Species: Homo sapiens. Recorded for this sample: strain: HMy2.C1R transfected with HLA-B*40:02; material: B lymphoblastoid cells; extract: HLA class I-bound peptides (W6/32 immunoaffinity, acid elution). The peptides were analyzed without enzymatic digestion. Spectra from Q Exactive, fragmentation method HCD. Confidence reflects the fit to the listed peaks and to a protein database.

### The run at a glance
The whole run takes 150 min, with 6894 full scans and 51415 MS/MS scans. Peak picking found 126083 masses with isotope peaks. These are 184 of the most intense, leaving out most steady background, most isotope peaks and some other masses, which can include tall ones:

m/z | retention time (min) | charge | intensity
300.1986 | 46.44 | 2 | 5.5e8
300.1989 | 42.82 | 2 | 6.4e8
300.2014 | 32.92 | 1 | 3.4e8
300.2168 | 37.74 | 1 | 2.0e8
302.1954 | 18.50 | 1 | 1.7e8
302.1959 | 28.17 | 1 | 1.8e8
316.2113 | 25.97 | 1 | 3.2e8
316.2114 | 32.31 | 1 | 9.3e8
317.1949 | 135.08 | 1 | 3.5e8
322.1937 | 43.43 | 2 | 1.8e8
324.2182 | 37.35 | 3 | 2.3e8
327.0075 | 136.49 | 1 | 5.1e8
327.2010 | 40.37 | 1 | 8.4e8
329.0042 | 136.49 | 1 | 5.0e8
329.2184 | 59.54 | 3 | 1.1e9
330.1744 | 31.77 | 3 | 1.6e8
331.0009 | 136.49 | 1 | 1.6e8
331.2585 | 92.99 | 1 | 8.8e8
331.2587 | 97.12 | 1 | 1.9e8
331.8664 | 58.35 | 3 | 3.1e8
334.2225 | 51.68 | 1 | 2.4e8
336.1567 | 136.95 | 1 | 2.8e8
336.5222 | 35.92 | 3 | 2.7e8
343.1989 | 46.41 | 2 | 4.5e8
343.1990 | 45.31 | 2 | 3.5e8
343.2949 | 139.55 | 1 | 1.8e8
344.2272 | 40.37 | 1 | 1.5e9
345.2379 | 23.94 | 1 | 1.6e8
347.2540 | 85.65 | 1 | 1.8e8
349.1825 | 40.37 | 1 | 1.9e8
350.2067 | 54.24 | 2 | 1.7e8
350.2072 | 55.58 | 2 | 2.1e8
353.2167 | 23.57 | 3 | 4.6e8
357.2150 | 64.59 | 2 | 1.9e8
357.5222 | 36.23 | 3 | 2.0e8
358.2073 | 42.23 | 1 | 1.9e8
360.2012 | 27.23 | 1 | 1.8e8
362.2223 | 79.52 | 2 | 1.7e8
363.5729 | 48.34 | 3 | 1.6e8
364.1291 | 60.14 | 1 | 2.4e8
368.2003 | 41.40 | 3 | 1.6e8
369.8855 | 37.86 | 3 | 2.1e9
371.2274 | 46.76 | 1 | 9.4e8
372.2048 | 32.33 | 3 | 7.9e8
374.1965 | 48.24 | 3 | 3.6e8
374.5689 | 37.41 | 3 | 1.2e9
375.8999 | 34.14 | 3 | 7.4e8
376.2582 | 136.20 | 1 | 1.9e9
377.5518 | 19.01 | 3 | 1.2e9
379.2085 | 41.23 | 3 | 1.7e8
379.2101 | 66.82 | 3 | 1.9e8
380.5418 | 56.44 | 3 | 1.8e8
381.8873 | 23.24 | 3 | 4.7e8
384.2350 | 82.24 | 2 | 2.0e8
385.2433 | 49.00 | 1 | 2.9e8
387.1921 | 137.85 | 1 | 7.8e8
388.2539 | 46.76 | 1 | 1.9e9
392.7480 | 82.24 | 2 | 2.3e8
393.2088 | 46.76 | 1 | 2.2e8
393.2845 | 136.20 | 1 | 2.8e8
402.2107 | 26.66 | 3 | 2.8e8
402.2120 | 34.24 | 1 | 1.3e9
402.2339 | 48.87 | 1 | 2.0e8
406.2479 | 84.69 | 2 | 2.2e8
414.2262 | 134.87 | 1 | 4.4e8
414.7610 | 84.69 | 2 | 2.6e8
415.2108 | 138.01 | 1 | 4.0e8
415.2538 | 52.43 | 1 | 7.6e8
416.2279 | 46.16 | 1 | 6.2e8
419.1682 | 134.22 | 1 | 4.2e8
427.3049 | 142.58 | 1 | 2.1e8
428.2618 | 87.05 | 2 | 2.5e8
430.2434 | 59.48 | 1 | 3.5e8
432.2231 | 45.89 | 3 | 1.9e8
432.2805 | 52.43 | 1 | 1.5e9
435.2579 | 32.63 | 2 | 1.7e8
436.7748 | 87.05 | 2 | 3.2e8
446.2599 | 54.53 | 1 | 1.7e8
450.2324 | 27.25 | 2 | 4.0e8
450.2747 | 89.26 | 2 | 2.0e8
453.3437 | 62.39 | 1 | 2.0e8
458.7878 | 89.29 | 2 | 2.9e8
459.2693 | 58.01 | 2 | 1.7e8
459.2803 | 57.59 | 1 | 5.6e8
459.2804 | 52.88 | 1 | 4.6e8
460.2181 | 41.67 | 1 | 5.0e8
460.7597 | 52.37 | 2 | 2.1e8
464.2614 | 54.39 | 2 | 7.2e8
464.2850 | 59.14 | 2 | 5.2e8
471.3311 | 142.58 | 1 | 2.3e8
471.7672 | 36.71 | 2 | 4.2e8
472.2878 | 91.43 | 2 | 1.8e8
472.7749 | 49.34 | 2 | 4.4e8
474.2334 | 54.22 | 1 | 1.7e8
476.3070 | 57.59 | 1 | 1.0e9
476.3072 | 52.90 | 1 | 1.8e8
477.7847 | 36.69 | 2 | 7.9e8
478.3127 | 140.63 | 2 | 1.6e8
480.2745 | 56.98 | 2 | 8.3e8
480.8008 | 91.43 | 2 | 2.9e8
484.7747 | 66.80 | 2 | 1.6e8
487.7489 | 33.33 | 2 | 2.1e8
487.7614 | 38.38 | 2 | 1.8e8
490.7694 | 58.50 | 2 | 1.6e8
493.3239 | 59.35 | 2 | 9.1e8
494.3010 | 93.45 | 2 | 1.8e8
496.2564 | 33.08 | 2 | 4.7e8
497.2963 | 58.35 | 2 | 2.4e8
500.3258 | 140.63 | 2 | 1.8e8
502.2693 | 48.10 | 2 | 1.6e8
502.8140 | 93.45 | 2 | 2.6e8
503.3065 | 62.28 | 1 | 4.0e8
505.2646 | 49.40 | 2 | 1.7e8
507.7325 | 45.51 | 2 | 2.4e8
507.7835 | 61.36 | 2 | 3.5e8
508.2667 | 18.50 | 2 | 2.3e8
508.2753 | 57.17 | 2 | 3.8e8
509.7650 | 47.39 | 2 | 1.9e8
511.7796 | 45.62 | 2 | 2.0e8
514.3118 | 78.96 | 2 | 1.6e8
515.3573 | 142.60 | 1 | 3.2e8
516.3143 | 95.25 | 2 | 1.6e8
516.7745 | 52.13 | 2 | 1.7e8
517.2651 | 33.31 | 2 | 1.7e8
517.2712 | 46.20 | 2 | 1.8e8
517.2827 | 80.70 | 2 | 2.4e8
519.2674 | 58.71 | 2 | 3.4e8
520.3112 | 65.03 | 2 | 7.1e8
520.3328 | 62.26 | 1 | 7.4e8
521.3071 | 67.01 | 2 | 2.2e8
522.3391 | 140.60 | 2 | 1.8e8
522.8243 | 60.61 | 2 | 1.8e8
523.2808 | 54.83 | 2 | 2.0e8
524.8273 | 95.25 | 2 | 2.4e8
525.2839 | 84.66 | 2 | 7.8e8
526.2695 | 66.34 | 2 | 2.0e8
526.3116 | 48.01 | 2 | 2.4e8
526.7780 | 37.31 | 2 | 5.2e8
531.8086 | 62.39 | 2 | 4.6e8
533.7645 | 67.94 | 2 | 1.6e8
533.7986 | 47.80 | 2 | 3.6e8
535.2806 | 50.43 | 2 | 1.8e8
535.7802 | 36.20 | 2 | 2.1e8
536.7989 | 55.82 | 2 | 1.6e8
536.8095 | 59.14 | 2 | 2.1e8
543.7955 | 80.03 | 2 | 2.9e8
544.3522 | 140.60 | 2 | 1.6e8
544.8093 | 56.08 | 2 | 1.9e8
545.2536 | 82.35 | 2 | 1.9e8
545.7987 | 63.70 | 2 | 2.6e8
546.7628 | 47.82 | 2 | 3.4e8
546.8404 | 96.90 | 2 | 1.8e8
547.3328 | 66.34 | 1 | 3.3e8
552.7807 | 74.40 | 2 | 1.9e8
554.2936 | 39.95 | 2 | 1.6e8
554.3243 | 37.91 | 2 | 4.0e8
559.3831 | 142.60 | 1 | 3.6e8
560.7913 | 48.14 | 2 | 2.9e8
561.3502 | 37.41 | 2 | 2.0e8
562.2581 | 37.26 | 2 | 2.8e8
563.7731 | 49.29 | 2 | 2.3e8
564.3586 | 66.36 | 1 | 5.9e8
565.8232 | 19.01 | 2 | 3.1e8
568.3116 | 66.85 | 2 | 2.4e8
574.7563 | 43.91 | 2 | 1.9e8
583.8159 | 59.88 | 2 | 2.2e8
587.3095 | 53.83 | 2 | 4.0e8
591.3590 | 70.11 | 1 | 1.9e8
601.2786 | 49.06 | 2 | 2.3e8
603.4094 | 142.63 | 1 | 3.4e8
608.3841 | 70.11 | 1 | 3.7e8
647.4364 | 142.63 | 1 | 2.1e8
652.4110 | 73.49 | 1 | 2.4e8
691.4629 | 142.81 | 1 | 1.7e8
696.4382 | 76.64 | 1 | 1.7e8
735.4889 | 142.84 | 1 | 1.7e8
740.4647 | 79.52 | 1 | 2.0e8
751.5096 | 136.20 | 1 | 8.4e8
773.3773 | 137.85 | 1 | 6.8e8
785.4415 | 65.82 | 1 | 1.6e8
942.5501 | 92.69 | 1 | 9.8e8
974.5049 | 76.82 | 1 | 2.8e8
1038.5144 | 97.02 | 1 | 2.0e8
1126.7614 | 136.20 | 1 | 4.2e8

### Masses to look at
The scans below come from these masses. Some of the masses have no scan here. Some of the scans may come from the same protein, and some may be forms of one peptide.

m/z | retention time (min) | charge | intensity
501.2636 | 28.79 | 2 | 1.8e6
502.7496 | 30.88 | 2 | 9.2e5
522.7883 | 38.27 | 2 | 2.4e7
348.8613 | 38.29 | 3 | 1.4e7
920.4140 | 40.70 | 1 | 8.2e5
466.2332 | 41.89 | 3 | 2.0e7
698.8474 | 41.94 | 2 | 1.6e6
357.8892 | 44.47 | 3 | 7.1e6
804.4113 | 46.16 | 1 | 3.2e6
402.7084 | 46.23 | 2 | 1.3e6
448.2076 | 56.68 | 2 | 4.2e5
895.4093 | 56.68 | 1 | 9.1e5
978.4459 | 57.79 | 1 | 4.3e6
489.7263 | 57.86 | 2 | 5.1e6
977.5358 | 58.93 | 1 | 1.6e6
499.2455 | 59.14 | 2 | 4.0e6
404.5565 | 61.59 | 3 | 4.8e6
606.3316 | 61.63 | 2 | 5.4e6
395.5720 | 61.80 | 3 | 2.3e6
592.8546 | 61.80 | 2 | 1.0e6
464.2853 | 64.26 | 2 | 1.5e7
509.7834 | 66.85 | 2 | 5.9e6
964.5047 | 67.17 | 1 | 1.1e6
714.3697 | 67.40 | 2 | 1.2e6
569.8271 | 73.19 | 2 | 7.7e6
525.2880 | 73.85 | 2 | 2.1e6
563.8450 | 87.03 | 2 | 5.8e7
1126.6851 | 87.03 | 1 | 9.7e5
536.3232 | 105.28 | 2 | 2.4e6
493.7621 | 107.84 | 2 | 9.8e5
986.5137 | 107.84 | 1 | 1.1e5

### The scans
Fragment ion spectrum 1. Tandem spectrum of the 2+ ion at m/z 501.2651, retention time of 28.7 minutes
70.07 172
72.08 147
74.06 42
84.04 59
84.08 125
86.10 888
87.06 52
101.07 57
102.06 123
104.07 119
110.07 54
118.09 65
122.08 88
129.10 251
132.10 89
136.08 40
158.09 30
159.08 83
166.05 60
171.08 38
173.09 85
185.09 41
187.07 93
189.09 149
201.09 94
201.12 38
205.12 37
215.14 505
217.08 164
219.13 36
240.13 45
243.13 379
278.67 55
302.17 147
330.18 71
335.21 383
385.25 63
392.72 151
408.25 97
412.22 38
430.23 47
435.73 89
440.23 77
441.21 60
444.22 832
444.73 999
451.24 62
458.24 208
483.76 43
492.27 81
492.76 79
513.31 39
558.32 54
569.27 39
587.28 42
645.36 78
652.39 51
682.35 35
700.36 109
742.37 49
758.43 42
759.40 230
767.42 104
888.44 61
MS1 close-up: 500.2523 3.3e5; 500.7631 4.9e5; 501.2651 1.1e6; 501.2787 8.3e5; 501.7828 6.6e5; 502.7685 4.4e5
Proposed peptides: {"LENSKQPSV": 0.99}
Protein: Little elongation complex subunit 2 (ICE2, Q659A1)
Ions assigned: {"imm(P)": 70.07, "imm(V)": 72.08, "imm(E-H2O)": 84.04, "imm(K-NH3)": 84.08, "imm(L/I)": 86.10, "imm(N)": 87.06, "imm(Q)": 101.07, "imm(E)": 102.06, "y1": 118.09, "y2": 205.12, "a2": 215.14, "b2": 243.13, "y3": 302.17, "int. NSK": 330.18, "y4-H2O": 412.22, "y4": 430.23, "int. NSKQ": 458.24, "p-H2O 2+": 492.27, "p-NH3 2+": 492.76, "y5": 558.32, "y6": 645.36, "b6-H2O": 682.35, "b6": 700.36, "y7-NH3": 742.37, "y7": 759.40, "y8": 888.44}

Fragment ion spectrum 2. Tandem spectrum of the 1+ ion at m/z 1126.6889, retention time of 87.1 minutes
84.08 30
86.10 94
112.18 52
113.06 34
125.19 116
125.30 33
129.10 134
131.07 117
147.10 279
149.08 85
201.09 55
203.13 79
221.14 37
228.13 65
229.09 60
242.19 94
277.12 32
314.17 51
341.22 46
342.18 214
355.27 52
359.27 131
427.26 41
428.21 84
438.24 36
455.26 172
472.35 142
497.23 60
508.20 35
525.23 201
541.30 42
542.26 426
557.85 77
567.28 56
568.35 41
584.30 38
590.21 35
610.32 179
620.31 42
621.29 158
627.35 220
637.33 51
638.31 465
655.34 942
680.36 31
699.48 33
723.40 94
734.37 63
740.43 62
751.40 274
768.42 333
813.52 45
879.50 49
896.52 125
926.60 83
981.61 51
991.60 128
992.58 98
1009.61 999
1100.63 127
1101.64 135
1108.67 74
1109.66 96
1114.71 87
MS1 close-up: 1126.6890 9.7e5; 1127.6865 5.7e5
Proposed peptides: {"AEINNIIKIV": 0.99}
Protein: DNA topoisomerase 2-alpha (TOP2A, P11388) (or a close relative)
Ions assigned: {"imm(K-NH3)": 84.08, "imm(L/I)": 86.10, "b2": 201.09, "int. IN": 228.13, "int. NN": 229.09, "int. IK": 242.19, "b3": 314.17, "int. NII": 341.22, "int. INN": 342.18, "int. IIK": 355.27, "y3": 359.27, "b4": 428.21, "int. INNI": 455.26, "y4": 472.35, "b5-NH3": 525.23, "b5": 542.26, "a6": 627.35, "b6-H2O": 637.33, "b6-NH3": 638.31, "b6": 655.34, "y6": 699.48, "a7": 740.43, "b7-NH3": 751.40, "b7": 768.42, "y7": 813.52, "b8-NH3": 879.50, "b8": 896.52, "y8": 926.60, "a9": 981.61, "b9-H2O": 991.60, "b9-NH3": 992.58, "b9": 1009.61, "p-H2O": 1108.67, "p-NH3": 1109.66}

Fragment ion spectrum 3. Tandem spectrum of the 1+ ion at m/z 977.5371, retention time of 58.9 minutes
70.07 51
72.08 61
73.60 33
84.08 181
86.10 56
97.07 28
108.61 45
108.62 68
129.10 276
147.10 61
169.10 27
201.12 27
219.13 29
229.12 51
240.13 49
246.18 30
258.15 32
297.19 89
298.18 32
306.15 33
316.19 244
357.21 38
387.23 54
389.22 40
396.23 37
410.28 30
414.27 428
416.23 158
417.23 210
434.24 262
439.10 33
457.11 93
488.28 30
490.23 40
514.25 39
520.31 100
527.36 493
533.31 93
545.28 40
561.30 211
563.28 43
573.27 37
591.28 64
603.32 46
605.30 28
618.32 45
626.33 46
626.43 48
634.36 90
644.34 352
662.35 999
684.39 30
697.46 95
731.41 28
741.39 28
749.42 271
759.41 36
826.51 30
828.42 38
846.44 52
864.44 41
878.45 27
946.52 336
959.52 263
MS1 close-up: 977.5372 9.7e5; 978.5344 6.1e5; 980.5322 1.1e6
Proposed peptides: {"VEKGFTPSL": 0.90}
Protein: Long-chain-fatty-acid--CoA ligase 5 (ACSL5, Q9ULC5)
Ions assigned: {"imm(P)": 70.07, "imm(V)": 72.08, "imm(K-NH3)": 84.08, "imm(L/I)": 86.10, "a2": 201.12, "y2": 219.13, "b2": 229.12, "int. EK-H2O": 240.13, "int. EK": 258.15, "y3-H2O": 298.18, "int. GFT": 306.15, "y3": 316.19, "b3": 357.21, "b4-H2O": 396.23, "y4": 417.23, "int. KGFT": 434.24, "a5": 533.31, "b5": 561.30, "y6-H2O": 603.32, "b6-H2O": 644.34, "b6": 662.35, "y7-H2O": 731.41, "b7-H2O": 741.39, "y7": 749.42, "b7": 759.41, "b8-H2O": 828.42, "b8": 846.44, "y8": 878.45, "p-H2O": 959.52}

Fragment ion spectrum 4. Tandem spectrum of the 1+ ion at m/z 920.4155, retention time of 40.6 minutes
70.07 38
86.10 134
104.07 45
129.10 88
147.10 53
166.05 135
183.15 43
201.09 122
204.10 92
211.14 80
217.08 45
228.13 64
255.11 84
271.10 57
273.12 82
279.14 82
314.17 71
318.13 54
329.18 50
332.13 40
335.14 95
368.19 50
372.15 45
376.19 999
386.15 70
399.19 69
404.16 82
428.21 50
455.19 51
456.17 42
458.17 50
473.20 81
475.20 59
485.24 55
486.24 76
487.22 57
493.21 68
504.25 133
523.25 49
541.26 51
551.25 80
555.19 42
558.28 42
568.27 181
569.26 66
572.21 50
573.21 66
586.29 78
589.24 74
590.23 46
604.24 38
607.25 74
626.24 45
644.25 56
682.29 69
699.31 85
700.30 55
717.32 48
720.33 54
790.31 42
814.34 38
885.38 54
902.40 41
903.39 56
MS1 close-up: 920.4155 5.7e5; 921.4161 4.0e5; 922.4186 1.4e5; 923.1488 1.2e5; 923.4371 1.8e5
Proposed peptides: {"AEINGTMNA": 0.99}
Protein: Septin-6 (SEPTIN6, Q14141)
Ions assigned: {"imm(L/I)": 86.10, "b2": 201.09, "y2": 204.10, "int. NGT-H2O": 255.11, "int. NGT": 273.12, "b3": 314.17, "y3": 335.14, "int. NGTM": 404.16, "b4": 428.21, "y5-H2O": 475.20, "b5": 485.24, "y5": 493.21, "a6": 558.28, "b6-H2O": 568.27, "b6-NH3": 569.26, "b6": 586.29, "y6-H2O": 589.24, "y6-NH3": 590.23, "y6": 607.25, "b7-H2O": 699.31, "b7-NH3": 700.30, "b7": 717.32, "y7": 720.33, "b8-NH3": 814.34, "p-H2O": 902.40, "p-NH3": 903.39}

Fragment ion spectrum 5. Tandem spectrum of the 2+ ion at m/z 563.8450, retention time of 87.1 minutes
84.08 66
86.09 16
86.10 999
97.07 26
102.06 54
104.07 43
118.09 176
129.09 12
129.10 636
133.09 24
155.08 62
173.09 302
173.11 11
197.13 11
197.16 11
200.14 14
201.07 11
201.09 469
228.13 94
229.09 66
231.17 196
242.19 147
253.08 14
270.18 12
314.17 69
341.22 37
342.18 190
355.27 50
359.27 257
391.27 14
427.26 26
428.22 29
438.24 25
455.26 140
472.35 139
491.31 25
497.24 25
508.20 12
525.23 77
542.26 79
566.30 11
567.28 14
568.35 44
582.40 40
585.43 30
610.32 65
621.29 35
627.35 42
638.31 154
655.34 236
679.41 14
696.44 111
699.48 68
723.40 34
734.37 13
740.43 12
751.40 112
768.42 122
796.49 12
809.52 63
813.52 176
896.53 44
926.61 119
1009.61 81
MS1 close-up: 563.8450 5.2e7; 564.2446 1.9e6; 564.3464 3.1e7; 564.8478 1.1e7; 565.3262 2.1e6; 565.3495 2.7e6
Same neutral mass as scan 2, in a different charge state and at about the same time. Recurring here: scan 2's b7, b8, b9, y3, y4, y6, y7 and y8.
Proposed peptides: {"AEINNIIKIV": 0.99}
Protein: DNA topoisomerase 2-alpha (TOP2A, P11388) (or a close relative)
Ions assigned: {"imm(K-NH3)": 84.08, "imm(L/I)": 86.10, "imm(E)": 102.06, "y1": 118.09, "a2": 173.09, "int. IN-CO": 200.14, "b2": 201.09, "int. IN": 228.13, "int. NN": 229.09, "y2": 231.17, "int. IK": 242.19, "b3": 314.17, "int. NII": 341.22, "int. INN": 342.18, "int. IIK": 355.27, "y3": 359.27, "b4": 428.22, "int. INNI": 455.26, "y4": 472.35, "b5-NH3": 525.23, "b5": 542.26, "y5": 585.43, "a6": 627.35, "b6-NH3": 638.31, "b6": 655.34, "y6": 699.48, "a7": 740.43, "b7-NH3": 751.40, "b7": 768.42, "y7-NH3": 796.49, "y7": 813.52, "b8": 896.53, "y8": 926.61, "b9": 1009.61}

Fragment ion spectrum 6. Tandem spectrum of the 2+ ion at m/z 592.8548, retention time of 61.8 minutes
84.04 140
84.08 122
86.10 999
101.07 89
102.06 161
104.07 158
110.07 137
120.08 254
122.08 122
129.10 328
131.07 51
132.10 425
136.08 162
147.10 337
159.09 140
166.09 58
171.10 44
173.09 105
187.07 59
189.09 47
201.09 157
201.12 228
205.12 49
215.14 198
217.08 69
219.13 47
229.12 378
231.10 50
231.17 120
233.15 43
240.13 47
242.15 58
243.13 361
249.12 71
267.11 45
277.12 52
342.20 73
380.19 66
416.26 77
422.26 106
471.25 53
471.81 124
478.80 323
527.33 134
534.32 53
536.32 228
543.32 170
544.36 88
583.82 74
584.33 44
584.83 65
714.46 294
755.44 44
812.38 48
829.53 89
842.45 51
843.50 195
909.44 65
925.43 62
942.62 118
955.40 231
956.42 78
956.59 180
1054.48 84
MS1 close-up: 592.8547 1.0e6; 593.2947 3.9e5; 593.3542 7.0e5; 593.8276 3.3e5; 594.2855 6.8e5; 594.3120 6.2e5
Proposed peptides: {"VELEGLKQRL": 0.99}
Protein: DNA topoisomerase 2-alpha (TOP2A, P11388)
Ions assigned: {"imm(E-H2O)": 84.04, "imm(K-NH3)": 84.08, "imm(L/I)": 86.10, "imm(Q)": 101.07, "imm(E)": 102.06, "y1": 132.10, "int. EG": 187.07, "a2": 201.12, "int. EL-CO": 215.14, "b2": 229.12, "int. EL": 243.13, "b3": 342.20, "y3": 416.26, "y7 2+": 422.26, "b4": 471.25, "y8 2+": 478.80, "y4-NH3": 527.33, "y9-H2O 2+": 534.32, "y9 2+": 543.32, "y4": 544.36, "y6": 714.46, "y7": 843.50, "y8": 956.59}

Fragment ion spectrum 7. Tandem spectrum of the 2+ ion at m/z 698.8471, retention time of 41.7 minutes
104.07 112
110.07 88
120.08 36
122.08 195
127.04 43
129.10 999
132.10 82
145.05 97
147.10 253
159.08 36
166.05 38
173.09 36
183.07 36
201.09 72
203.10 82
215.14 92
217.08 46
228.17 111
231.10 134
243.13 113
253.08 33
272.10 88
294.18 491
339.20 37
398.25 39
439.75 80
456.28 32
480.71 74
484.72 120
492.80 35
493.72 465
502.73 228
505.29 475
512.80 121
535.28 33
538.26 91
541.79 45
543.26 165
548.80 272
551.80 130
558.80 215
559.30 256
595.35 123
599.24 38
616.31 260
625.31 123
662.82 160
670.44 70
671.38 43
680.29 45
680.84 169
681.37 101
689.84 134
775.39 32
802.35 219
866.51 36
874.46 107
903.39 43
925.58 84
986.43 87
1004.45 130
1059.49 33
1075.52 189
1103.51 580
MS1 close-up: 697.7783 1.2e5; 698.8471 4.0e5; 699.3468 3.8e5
Proposed peptides: {"REYHTDTTVKF": 0.99}
Protein: DNA topoisomerase 2-alpha (TOP2A, P11388)
Ions assigned: {"imm(H)": 110.07, "imm(F)": 120.08, "y2": 294.18, "b8-H2O 2+": 493.72, "b8 2+": 502.73, "b9-H2O 2+": 543.26, "y5": 595.35, "b10 2+": 616.31, "p-H2O 2+": 689.84, "b6": 802.35, "b7": 903.39, "b8-H2O": 986.43, "b8": 1004.45, "a9": 1075.52, "b9": 1103.51}

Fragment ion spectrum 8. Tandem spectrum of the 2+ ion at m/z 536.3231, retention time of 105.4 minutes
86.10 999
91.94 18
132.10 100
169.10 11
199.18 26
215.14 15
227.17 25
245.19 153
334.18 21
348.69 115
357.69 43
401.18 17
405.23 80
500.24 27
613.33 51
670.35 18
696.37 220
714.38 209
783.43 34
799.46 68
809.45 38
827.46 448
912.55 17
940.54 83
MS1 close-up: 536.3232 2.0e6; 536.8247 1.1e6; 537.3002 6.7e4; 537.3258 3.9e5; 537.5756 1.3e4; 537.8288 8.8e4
Proposed peptides: {"REDVLTLLL": 0.99}
Protein: 26S proteasome non-ATPase regulatory subunit 2 (PSMD2, Q13200)
Ions assigned: {"imm(L/I)": 86.10, "y1": 132.10, "int. LT": 215.14, "y2-H2O": 227.17, "y2": 245.19, "b6-H2O 2+": 348.69, "b6 2+": 357.69, "b3": 401.18, "b7-H2O 2+": 405.23, "b4": 500.24, "b5": 613.33, "b6-H2O": 696.37, "b6": 714.38, "a7": 799.46, "b7-H2O": 809.45, "b7": 827.46, "a8": 912.55, "b8": 940.54}

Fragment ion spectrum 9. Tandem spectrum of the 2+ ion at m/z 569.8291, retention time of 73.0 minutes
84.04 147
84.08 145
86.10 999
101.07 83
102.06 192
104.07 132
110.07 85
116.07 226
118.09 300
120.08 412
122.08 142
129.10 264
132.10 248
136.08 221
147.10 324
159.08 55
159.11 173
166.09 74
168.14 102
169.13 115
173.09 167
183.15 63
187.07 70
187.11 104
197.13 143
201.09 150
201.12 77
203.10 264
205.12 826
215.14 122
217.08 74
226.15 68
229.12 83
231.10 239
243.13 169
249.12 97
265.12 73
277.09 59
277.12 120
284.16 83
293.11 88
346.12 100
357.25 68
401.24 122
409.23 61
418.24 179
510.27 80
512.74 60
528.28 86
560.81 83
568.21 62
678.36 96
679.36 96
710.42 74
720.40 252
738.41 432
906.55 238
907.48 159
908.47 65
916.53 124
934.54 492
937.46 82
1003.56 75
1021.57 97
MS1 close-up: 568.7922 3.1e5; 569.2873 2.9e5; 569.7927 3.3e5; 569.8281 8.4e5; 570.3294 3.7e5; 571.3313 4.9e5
Proposed peptides: {"EELRPLPVSV": 0.99}
Protein: 26S proteasome non-ATPase regulatory subunit 2 (PSMD2, Q13200)
Ions assigned: {"imm(E-H2O)": 84.04, "imm(L/I)": 86.10, "a1": 102.06, "y1": 118.09, "int. PV-CO": 169.13, "y2-H2O": 187.11, "int. PV": 197.13, "y2": 205.12, "int. EL-CO": 215.14, "a2": 231.10, "int. EL": 243.13, "int. PVS": 284.16, "y4": 401.24, "b7-H2O 2+": 409.23, "b7 2+": 418.24, "b4-H2O": 510.27, "b4": 528.28, "a6": 710.42, "b6-H2O": 720.40, "b6": 738.41, "b8-H2O": 916.53, "b8": 934.54, "b9-H2O": 1003.56, "b9": 1021.57}

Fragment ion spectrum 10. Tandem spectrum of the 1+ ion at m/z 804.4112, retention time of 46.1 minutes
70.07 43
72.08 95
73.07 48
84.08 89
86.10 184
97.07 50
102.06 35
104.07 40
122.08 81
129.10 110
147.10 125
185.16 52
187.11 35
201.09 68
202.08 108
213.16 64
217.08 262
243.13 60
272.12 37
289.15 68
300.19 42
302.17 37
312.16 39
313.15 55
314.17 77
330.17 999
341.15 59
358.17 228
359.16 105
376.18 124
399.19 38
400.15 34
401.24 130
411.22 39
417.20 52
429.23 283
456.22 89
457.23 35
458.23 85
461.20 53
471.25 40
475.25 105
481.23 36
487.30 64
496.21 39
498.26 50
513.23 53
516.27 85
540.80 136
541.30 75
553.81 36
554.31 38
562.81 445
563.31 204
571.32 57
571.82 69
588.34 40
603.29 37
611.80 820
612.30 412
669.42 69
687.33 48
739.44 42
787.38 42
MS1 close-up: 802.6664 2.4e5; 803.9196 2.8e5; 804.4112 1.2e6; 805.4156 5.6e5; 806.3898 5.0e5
Proposed peptides: {"SELVSNGV": 0.99}
Protein: Septin-6 (SEPTIN6, Q14141) (or a close relative)
Ions assigned: {"imm(V)": 72.08, "imm(L/I)": 86.10, "imm(E)": 102.06, "int. LV-CO": 185.16, "int. VS": 187.11, "int. SN": 202.08, "int. LV": 213.16, "b2": 217.08, "int. EL": 243.13, "y3": 289.15, "int. LVS": 300.19, "a3": 302.17, "b3": 330.17, "y4-H2O": 358.17, "y4-NH3": 359.16, "y4": 376.18, "a4": 401.24, "b4-H2O": 411.22, "b4": 429.23, "y5-NH3": 458.23, "y5": 475.25, "b5-H2O": 498.26, "b5": 516.27, "y6": 588.34, "b6-H2O": 612.30, "b7": 687.33, "p-NH3": 787.38}

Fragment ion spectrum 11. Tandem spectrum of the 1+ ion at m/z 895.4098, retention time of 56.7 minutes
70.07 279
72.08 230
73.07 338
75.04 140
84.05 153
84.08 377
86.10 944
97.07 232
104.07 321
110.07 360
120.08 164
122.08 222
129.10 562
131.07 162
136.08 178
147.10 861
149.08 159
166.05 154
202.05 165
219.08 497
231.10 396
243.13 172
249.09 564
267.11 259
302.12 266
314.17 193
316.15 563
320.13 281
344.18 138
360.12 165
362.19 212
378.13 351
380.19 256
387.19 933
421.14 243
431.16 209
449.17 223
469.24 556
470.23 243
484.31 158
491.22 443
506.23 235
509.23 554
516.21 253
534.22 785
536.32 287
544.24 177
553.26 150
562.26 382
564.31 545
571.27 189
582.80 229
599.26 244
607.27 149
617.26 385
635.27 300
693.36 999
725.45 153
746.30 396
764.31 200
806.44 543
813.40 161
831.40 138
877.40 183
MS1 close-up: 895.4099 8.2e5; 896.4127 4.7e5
Proposed peptides: {"SDIAM[+15.9949]TEL": 0.99}
Protein: 14-3-3 protein epsilon (YWHAE, P62258)
Ions assigned: {"imm(E-H2O)": 84.05, "imm(L/I)": 86.10, "y2-H2O": 243.13, "int. AM[+15.9949]T-H2O": 302.12, "b3": 316.15, "int. AM[+15.9949]T": 320.13, "y3-H2O": 344.18, "int. M[+15.9949]TE-H2O": 360.12, "y3": 362.19, "int. M[+15.9949]TE": 378.13, "b4": 387.19, "int. AM[+15.9949]TE": 449.17, "b5-CH4SO": 470.23, "y4-H2O": 491.22, "a5": 506.23, "y4": 509.23, "b5-H2O": 516.21, "b5": 534.22, "y5-H2O": 562.26, "b6-CH4SO": 571.27, "a6": 607.27, "b6-H2O": 617.26, "b6": 635.27, "y6": 693.36, "b7-H2O": 746.30, "b7": 764.31, "p-H2O": 877.40}

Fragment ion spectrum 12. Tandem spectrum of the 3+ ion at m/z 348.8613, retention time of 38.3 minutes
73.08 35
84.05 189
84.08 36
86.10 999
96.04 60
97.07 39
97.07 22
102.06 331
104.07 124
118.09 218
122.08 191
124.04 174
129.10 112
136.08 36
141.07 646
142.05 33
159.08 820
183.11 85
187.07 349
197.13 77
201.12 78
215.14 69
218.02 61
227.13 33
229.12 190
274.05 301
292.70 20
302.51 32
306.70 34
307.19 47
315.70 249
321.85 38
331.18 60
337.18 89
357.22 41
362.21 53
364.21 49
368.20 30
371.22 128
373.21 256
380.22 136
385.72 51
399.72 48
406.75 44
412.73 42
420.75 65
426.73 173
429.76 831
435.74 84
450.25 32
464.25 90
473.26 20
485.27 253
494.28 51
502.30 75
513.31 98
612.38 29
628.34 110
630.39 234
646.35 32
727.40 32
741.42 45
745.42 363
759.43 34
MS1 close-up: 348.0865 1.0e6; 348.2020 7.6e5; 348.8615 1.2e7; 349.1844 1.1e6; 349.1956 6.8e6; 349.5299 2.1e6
Proposed peptides: {"GEIDKRVEV": 0.99}
Protein: Cytoplasmic polyadenylation element-binding protein 4 (CPEB4, Q17RY0)
Ions assigned: {"imm(E-H2O)": 84.05, "imm(K-NH3)": 84.08, "imm(L/I)": 86.10, "imm(E)": 102.06, "y1": 118.09, "a2": 159.08, "b2": 187.07, "y2-H2O": 229.12, "y5-H2O 2+": 306.70, "y5-NH3 2+": 307.19, "y5 2+": 315.70, "y6-H2O 2+": 364.21, "y6 2+": 373.21, "y7-H2O 2+": 420.75, "y7 2+": 429.76, "b8 2+": 464.25, "y4-NH3": 485.27, "y8 2+": 494.28, "y4": 502.30, "int. IDKR": 513.31, "y5-H2O": 612.38, "y5": 630.39, "y6-H2O": 727.40, "y6": 745.42}

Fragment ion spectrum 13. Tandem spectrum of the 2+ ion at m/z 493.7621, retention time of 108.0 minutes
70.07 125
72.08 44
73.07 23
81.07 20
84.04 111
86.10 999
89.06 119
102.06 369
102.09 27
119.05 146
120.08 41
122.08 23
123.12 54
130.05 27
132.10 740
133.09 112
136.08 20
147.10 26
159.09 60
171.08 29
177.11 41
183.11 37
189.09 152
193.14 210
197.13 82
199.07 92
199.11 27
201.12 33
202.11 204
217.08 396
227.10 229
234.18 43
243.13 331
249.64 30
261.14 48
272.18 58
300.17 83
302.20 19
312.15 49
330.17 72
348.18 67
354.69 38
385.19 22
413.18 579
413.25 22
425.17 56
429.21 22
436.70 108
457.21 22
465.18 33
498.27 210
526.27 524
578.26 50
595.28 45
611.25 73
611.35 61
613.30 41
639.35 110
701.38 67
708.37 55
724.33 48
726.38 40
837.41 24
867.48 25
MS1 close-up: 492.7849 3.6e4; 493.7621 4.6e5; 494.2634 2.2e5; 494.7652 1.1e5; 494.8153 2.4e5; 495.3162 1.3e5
Proposed peptides: {"PEWIISEL": 0.99}
Protein: Long-chain-fatty-acid--CoA ligase 5 (ACSL5, Q9ULC5)
Ions assigned: {"imm(P)": 70.07, "imm(E-H2O)": 84.04, "imm(L/I)": 86.10, "imm(E)": 102.06, "y1": 132.10, "imm(W)": 159.09, "int. IS-H2O": 183.11, "int. SE-CO": 189.09, "int. SE-H2O": 199.07, "a2": 199.11, "int. IS": 201.12, "int. SE": 217.08, "b2": 227.10, "y2-H2O": 243.13, "y2": 261.14, "int. WI-CO": 272.18, "int. WI": 300.17, "y3-H2O": 330.17, "y3": 348.18, "a3": 385.19, "b3": 413.18, "int. EWI": 429.21, "a4": 498.27, "b4": 526.27, "a5": 611.35, "b5": 639.35, "b6-H2O": 708.37, "b6": 726.38, "b7-H2O": 837.41}

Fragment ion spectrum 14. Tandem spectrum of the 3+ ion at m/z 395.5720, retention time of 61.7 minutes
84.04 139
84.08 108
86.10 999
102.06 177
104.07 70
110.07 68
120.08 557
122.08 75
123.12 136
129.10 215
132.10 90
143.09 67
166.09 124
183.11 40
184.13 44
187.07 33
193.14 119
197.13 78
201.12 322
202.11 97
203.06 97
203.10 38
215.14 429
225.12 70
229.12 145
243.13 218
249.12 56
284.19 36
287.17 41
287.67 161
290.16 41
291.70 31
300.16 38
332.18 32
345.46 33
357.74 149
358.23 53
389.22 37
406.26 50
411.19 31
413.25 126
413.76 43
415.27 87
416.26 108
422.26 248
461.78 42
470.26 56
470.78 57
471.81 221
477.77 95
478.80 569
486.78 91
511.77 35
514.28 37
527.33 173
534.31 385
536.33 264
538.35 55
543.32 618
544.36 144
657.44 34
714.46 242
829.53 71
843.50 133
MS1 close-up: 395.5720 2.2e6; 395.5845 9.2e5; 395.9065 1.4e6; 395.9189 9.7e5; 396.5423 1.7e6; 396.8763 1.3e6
Same neutral mass as scan 6, at another charge and at about the same time. Recurring here: scan 6's y1, y3, y4, y6, y7, y7 2+, y8 2+ and y9 2+.
Proposed peptides: {"VELEGLKQRL": 0.99}
Protein: DNA topoisomerase 2-alpha (TOP2A, P11388)
Ions assigned: {"imm(E-H2O)": 84.04, "imm(K-NH3)": 84.08, "imm(L/I)": 86.10, "imm(E)": 102.06, "y1": 132.10, "int. EG": 187.07, "a2": 201.12, "int. EL-CO": 215.14, "int. EL-H2O": 225.12, "b2": 229.12, "int. EL": 243.13, "int. LEG": 300.16, "y6 2+": 357.74, "y7-H2O 2+": 413.25, "y3": 416.26, "y7 2+": 422.26, "y8 2+": 478.80, "y4-NH3": 527.33, "y9-H2O 2+": 534.31, "y9 2+": 543.32, "y4": 544.36, "y5": 657.44, "y6": 714.46, "y7": 843.50}

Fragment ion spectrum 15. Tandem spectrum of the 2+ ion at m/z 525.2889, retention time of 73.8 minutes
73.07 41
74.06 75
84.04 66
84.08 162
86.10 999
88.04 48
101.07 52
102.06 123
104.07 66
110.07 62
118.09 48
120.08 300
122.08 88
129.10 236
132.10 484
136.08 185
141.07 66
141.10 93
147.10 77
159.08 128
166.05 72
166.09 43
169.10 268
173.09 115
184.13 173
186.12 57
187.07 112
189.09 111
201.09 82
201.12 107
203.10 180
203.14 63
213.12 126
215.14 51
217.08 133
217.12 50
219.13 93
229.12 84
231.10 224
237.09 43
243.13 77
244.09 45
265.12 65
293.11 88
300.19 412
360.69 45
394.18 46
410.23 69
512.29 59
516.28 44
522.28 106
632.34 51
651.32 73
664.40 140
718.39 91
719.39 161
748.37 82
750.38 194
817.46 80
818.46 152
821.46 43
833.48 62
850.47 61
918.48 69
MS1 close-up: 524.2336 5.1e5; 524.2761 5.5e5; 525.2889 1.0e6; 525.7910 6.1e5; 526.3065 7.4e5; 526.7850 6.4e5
Proposed peptides: {"VEKMYVPAL": 0.99}
Protein: DNA topoisomerase 2-alpha (TOP2A, P11388)
Ions assigned: {"imm(E-H2O)": 84.04, "imm(K-NH3)": 84.08, "imm(L/I)": 86.10, "imm(E)": 102.06, "y1": 132.10, "imm(Y)": 136.08, "a2": 201.12, "y2": 203.14, "b2": 229.12, "y3": 300.19, "int. MYV": 394.18, "p-H2O 2+": 516.28, "int. KMYV": 522.28, "b5": 651.32, "b6": 750.38, "y7": 821.46, "b8": 918.48}

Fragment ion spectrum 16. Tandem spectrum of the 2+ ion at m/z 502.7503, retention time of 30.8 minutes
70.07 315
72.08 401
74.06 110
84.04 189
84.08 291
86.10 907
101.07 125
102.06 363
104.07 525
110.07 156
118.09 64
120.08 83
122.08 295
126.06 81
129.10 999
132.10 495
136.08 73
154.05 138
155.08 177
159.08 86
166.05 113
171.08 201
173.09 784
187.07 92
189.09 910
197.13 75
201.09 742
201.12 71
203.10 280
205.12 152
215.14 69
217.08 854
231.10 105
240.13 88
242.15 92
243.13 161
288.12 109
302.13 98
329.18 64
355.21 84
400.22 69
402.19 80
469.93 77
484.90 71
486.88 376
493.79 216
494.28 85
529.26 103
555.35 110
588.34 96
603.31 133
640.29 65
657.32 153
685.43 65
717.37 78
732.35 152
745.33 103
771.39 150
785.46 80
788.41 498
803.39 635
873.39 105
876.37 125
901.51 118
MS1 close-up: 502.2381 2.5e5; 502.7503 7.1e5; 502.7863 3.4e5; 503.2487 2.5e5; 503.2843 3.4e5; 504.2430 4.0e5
Proposed peptides: {"SEAEKAEQI": 0.90}
Protein: Stomatin-like protein 2, mitochondrial (STOML2, Q9UJZ1)
Ions assigned: {"imm(E-H2O)": 84.04, "imm(K-NH3)": 84.08, "imm(L/I)": 86.10, "imm(Q)": 101.07, "imm(E)": 102.06, "y1": 132.10, "a2": 189.09, "b2": 217.08, "y2-H2O": 242.15, "y2-NH3": 243.13, "b3": 288.12, "int. AEK": 329.18, "int. AEKA": 400.22, "y5": 588.34, "y6": 717.37, "b7": 745.33, "y7-NH3": 771.39, "y7": 788.41, "b8": 873.39}

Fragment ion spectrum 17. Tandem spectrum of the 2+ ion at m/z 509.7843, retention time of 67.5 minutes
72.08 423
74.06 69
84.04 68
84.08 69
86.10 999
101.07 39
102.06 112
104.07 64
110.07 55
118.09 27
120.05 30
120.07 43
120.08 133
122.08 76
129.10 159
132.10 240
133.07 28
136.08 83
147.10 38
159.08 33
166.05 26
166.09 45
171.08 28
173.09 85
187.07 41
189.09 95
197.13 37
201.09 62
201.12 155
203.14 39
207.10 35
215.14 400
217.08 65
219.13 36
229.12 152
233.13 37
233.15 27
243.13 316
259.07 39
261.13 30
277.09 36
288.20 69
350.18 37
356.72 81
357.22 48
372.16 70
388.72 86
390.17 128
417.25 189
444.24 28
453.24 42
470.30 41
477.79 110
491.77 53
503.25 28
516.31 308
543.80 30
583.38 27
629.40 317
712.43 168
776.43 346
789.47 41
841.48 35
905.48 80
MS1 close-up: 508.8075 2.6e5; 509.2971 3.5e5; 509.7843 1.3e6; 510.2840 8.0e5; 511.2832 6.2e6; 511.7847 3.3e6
Proposed peptides: {"LEM[+15.9949]LVERL": 0.99}
Protein: 26S proteasome non-ATPase regulatory subunit 2 (PSMD2, Q13200)
Ions assigned: {"imm(V)": 72.08, "imm(E-H2O)": 84.04, "imm(L/I)": 86.10, "imm(E)": 102.06, "y1": 132.10, "int. VE-CO": 201.12, "a2": 215.14, "int. VE": 229.12, "int. M[+15.9949]L-CO": 233.13, "b2": 243.13, "int. EM[+15.9949]-H2O": 259.07, "int. M[+15.9949]L": 261.13, "int. EM[+15.9949]": 277.09, "y2": 288.20, "y6-CH4SO 2+": 356.72, "b3-H2O": 372.16, "y6 2+": 388.72, "b3": 390.17, "y3": 417.25, "b7 2+": 444.24, "y7 2+": 453.24, "p-CH4SO 2+": 477.79, "b4": 503.25, "y4": 516.31, "y5": 629.40, "y6-CH4SO": 712.43, "y6": 776.43, "y7-CH4SO": 841.48, "y7": 905.48}

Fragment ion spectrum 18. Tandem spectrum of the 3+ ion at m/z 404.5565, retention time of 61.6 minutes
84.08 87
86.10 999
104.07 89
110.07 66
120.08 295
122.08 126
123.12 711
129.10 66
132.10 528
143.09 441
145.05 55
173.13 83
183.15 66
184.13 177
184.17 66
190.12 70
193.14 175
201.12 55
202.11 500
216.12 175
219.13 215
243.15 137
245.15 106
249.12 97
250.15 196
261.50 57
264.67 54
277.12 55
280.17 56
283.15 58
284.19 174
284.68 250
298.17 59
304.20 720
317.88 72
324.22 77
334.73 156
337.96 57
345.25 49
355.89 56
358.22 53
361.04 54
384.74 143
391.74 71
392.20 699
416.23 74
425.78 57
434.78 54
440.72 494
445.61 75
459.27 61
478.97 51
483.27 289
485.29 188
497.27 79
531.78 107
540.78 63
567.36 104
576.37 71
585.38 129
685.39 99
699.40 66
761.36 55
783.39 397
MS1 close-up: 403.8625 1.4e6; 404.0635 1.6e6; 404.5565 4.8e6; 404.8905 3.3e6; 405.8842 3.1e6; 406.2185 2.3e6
Proposed peptides: {"FEHRVNPLSL": 0.99}
Protein: 26S proteasome non-ATPase regulatory subunit 13 (PSMD13, Q9UNM6)
Ions assigned: {"imm(L/I)": 86.10, "imm(H)": 110.07, "imm(F)": 120.08, "y1": 132.10, "y2-H2O": 201.12, "y2": 219.13, "a2": 249.12, "b2": 277.12, "int. PLS-H2O": 280.17, "int. PLS": 298.17, "b6 2+": 392.20, "b7 2+": 440.72, "y8-H2O 2+": 459.27, "b8 2+": 497.27, "b9-H2O 2+": 531.78, "b9 2+": 540.78, "b6": 783.39}

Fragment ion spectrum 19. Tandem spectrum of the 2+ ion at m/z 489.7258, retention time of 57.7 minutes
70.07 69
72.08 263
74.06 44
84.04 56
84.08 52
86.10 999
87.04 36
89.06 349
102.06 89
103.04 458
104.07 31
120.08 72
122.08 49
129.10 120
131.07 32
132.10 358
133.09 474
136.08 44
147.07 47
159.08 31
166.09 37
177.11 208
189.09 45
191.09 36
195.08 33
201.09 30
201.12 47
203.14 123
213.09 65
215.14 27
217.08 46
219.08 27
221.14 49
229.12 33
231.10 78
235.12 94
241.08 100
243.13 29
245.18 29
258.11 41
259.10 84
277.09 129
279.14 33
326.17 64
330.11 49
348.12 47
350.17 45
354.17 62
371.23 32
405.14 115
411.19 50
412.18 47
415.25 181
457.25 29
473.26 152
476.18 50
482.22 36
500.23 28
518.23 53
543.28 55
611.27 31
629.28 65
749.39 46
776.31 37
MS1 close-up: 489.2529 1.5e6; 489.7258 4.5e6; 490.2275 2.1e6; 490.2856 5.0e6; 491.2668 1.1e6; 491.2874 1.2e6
Proposed peptides: {"EEIGAEM[+15.9949]AL": 0.99}
Protein: 26S proteasome non-ATPase regulatory subunit 2 (PSMD2, Q13200)
Ions assigned: {"imm(E-H2O)": 84.04, "imm(L/I)": 86.10, "a1": 102.06, "y1": 132.10, "y2": 203.14, "a2": 231.10, "b2-H2O": 241.08, "int. GAE": 258.11, "b2": 259.10, "int. AEM[+15.9949]-H2O": 330.11, "int. AEM[+15.9949]": 348.12, "y3": 350.17, "b3-H2O": 354.17, "int. GAEM[+15.9949]": 405.14, "b4-H2O": 411.19, "b5-H2O": 482.22, "b5": 500.23, "y6-CH4SO": 543.28, "b6-H2O": 611.27, "b6": 629.28, "b7": 776.31}

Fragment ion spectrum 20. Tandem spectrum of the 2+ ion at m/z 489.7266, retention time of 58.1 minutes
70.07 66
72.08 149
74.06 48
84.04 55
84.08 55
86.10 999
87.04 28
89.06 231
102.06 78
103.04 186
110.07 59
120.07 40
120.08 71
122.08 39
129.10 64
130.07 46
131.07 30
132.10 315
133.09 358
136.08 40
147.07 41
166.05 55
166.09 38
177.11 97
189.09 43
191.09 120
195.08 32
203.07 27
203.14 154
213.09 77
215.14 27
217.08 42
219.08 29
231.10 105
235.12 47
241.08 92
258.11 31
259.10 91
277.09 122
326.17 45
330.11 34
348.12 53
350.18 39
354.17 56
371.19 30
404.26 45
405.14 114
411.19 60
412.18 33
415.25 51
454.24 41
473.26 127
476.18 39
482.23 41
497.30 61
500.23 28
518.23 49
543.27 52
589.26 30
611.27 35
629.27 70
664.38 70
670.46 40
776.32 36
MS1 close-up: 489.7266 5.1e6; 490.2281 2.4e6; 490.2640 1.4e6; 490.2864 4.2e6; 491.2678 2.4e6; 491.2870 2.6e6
Same precursor as scan 19 and at about the same time. The peaks in common include that scan's b2, b5, b6, b7, y1, y2 and y3.
Proposed peptides: {"EEIGAEM[+15.9949]AL": 0.99}
Protein: 26S proteasome non-ATPase regulatory subunit 2 (PSMD2, Q13200)
Ions assigned: {"imm(E-H2O)": 84.04, "imm(L/I)": 86.10, "a1": 102.06, "y1": 132.10, "y2": 203.14, "int. M[+15.9949]A": 219.08, "a2": 231.10, "b2-H2O": 241.08, "int. GAE": 258.11, "b2": 259.10, "int. EM[+15.9949]": 277.09, "int. AEM[+15.9949]-H2O": 330.11, "int. AEM[+15.9949]": 348.12, "y3": 350.18, "b3-H2O": 354.17, "int. GAEM[+15.9949]": 405.14, "b4-H2O": 411.19, "b5-H2O": 482.23, "b5": 500.23, "y6-H2O": 589.26, "b6-H2O": 611.27, "b6": 629.27, "b7": 776.32}

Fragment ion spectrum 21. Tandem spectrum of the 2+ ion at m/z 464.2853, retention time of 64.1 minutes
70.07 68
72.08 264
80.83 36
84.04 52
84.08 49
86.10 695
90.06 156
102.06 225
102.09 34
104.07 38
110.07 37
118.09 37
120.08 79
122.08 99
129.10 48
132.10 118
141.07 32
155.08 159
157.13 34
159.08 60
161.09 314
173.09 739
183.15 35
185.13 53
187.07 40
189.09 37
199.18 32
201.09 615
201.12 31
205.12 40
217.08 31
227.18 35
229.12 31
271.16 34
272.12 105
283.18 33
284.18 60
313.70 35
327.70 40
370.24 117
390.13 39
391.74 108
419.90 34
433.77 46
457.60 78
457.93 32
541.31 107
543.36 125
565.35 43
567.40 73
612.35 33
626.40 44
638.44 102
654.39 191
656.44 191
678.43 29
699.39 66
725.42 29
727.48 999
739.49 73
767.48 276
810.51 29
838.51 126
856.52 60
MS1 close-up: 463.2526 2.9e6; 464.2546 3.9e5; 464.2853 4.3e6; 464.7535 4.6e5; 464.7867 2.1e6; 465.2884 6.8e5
Proposed peptides: {"AEAIRILAA": 0.99}
Protein: Stomatin-like protein 2, mitochondrial (STOML2, Q9UJZ1)
Ions assigned: {"imm(E-H2O)": 84.04, "imm(L/I)": 86.10, "y1": 90.06, "imm(E)": 102.06, "int. AI-CO": 157.13, "y2": 161.09, "a2": 173.09, "int. AI": 185.13, "int. IL-CO": 199.18, "b2": 201.09, "int. IL": 227.18, "b5 2+": 271.16, "b3": 272.12, "b6 2+": 327.70, "b5": 541.31, "y5": 543.36, "a6": 626.40, "b6": 654.39, "y6": 656.44, "y7": 727.48, "b7": 767.48, "b8": 838.51, "y8": 856.52}

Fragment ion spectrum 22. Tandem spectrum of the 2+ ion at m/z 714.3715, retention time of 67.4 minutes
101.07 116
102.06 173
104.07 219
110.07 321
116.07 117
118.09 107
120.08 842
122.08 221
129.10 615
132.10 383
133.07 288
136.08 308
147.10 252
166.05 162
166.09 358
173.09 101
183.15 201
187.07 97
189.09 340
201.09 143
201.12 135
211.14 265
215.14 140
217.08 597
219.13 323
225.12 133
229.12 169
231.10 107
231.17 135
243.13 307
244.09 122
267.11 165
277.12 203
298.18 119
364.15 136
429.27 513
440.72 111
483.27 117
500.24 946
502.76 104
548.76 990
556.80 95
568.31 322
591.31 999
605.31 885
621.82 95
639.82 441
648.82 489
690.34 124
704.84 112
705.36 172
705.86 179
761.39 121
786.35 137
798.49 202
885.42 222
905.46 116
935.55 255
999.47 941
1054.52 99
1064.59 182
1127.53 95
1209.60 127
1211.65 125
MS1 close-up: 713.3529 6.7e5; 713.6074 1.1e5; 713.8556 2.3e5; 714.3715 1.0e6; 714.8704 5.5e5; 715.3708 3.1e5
Relative to scan 18, this peptide measures about 216.08 Da heavier. Shared peaks include that scan's y1 and y2. Shifted by that mass, divided by the ion's charge: scan 18's b6 to 999.47 (b8 here), b6 2+ to 500.24 (b8 2+ here), b7 2+ to 548.76 (b9 2+ here), b8 2+ to 605.31 (b10 2+ here), b9 2+ to 648.82 (b11 2+ here).
Proposed peptides: {"SEFEHRVNPLSL": 0.99}
Protein: 26S proteasome non-ATPase regulatory subunit 13 (PSMD13, Q9UNM6)
Ions assigned: {"imm(E)": 102.06, "imm(H)": 110.07, "imm(F)": 120.08, "y1": 132.10, "int. PL-CO": 183.15, "a2": 189.09, "y2-H2O": 201.12, "int. PL": 211.14, "b2": 217.08, "y2": 219.13, "int. EH": 267.11, "int. EF": 277.12, "int. PLS": 298.18, "b3": 364.15, "y4": 429.27, "b8 2+": 500.24, "b9 2+": 548.76, "b10 2+": 605.31, "b11-H2O 2+": 639.82, "b11 2+": 648.82, "p-H2O 2+": 705.36, "p-NH3 2+": 705.86, "y7": 798.49, "b7": 885.42, "y8": 935.55, "b8": 999.47, "y9": 1064.59, "b10": 1209.60, "y10": 1211.65}

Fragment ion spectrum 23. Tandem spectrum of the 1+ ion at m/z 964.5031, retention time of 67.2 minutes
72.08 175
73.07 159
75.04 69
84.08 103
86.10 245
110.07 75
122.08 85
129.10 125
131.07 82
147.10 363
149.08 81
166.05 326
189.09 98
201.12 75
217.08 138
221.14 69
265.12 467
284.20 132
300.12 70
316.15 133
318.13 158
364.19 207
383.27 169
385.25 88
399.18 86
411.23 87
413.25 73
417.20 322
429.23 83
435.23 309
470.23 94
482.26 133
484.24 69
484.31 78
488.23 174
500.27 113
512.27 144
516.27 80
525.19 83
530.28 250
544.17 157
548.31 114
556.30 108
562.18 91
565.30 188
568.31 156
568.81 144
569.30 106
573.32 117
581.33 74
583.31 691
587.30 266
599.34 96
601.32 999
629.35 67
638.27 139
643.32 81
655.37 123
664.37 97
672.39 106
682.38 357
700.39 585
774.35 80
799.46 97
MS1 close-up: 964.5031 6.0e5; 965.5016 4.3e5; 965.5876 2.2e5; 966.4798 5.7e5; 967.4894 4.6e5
Proposed peptides: {"TSEVLAVVM[+15.9949]": 0.99}
Protein: Symplekin (SYMPK, Q92797)
Ions assigned: {"imm(V)": 72.08, "imm(L/I)": 86.10, "y1": 166.05, "b2": 189.09, "y2-CH4SO": 201.12, "int. SE": 217.08, "y2": 265.12, "int. VLA": 284.20, "int. SEV": 316.15, "b3": 318.13, "y3": 364.19, "int. VLAV": 383.27, "b4-H2O": 399.18, "b4": 417.20, "int. SEVL": 429.23, "y4": 435.23, "b5-H2O": 512.27, "b5": 530.28, "y5": 548.31, "a6": 573.32, "b6-H2O": 583.31, "b6": 601.32, "a7": 672.39, "b7-H2O": 682.38, "b7": 700.39, "b8": 799.46}

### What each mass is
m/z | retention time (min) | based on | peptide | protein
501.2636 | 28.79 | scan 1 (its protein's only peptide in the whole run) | LENSKQPSV | ICE2 (rests on one peptide)
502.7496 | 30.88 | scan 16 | SEAEKAEQI | STOML2
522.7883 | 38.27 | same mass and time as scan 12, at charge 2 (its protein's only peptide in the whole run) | GEIDKRVEV | CPEB4 (rests on one peptide)
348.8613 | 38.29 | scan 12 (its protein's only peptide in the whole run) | GEIDKRVEV | CPEB4 (rests on one peptide)
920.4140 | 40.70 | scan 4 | AEINGTMNA | SEPTIN6
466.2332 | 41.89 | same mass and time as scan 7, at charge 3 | REYHTDTTVKF | TOP2A
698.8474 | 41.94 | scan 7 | REYHTDTTVKF | TOP2A
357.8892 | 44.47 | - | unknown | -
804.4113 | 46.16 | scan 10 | SELVSNGV | SEPTIN6 (or a close relative)
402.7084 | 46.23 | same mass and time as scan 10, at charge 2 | SELVSNGV | SEPTIN6 (or a close relative)
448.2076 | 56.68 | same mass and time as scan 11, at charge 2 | SDIAM[+15.9949]TEL | YWHAE
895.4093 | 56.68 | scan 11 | SDIAM[+15.9949]TEL | YWHAE
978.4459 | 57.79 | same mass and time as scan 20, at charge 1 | EEIGAEM[+15.9949]AL | PSMD2
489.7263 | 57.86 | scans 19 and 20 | EEIGAEM[+15.9949]AL | PSMD2
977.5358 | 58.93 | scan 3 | VEKGFTPSL | ACSL5
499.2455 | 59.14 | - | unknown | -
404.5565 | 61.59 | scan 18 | FEHRVNPLSL | PSMD13
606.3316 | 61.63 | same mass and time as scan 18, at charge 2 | FEHRVNPLSL | PSMD13
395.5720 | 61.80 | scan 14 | VELEGLKQRL | TOP2A
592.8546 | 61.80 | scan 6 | VELEGLKQRL | TOP2A
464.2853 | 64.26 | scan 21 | AEAIRILAA | STOML2
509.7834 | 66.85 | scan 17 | LEM[+15.9949]LVERL | PSMD2
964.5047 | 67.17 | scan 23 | TSEVLAVVM[+15.9949] | SYMPK
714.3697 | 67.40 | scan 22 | SEFEHRVNPLSL | PSMD13
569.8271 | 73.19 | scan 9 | EELRPLPVSV | PSMD2
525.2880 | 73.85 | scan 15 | VEKMYVPAL | TOP2A
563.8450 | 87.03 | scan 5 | AEINNIIKIV | TOP2A (or a close relative)
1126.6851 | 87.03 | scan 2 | AEINNIIKIV | TOP2A (or a close relative)
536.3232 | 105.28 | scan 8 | REDVLTLLL | PSMD2
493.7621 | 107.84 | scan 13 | PEWIISEL | ACSL5
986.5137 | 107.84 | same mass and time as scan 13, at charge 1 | PEWIISEL | ACSL5

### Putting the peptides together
- Scans 2, 5, 6, 7, 14 and 15: 4 peptides of DNA topoisomerase 2-alpha (TOP2A, P11388). These scans cover residues 132-140, 505-514, 958-968 and 1253-1262 of its 1531 residues. 1 of the peptides could also come from a close relative.
- Scans 3 and 13: 2 peptides of Long-chain-fatty-acid--CoA ligase 5 (ACSL5, Q9ULC5). These scans cover residues 143-150 and 198-206 of its 683 residues.
- Scans 4 and 10: 2 peptides of Septin-6 (SEPTIN6, Q14141). These scans cover residues 203-210 and 223-231 of its 434 residues. 1 of the peptides could also come from a close relative.
- Scans 8, 9, 17, 19 and 20: 4 peptides of 26S proteasome non-ATPase regulatory subunit 2 (PSMD2, Q13200). These scans cover residues 56-63, 494-502, 664-672 and 835-844 of its 908 residues.
- Scans 16 and 21: 2 peptides of Stomatin-like protein 2, mitochondrial (STOML2, Q9UJZ1). These scans cover residues 229-237 and 255-263 of its 356 residues.
- Scans 18 and 22: 2 peptides of 26S proteasome non-ATPase regulatory subunit 13 (PSMD13, Q9UNM6). These scans cover residues 65-76 of its 376 residues.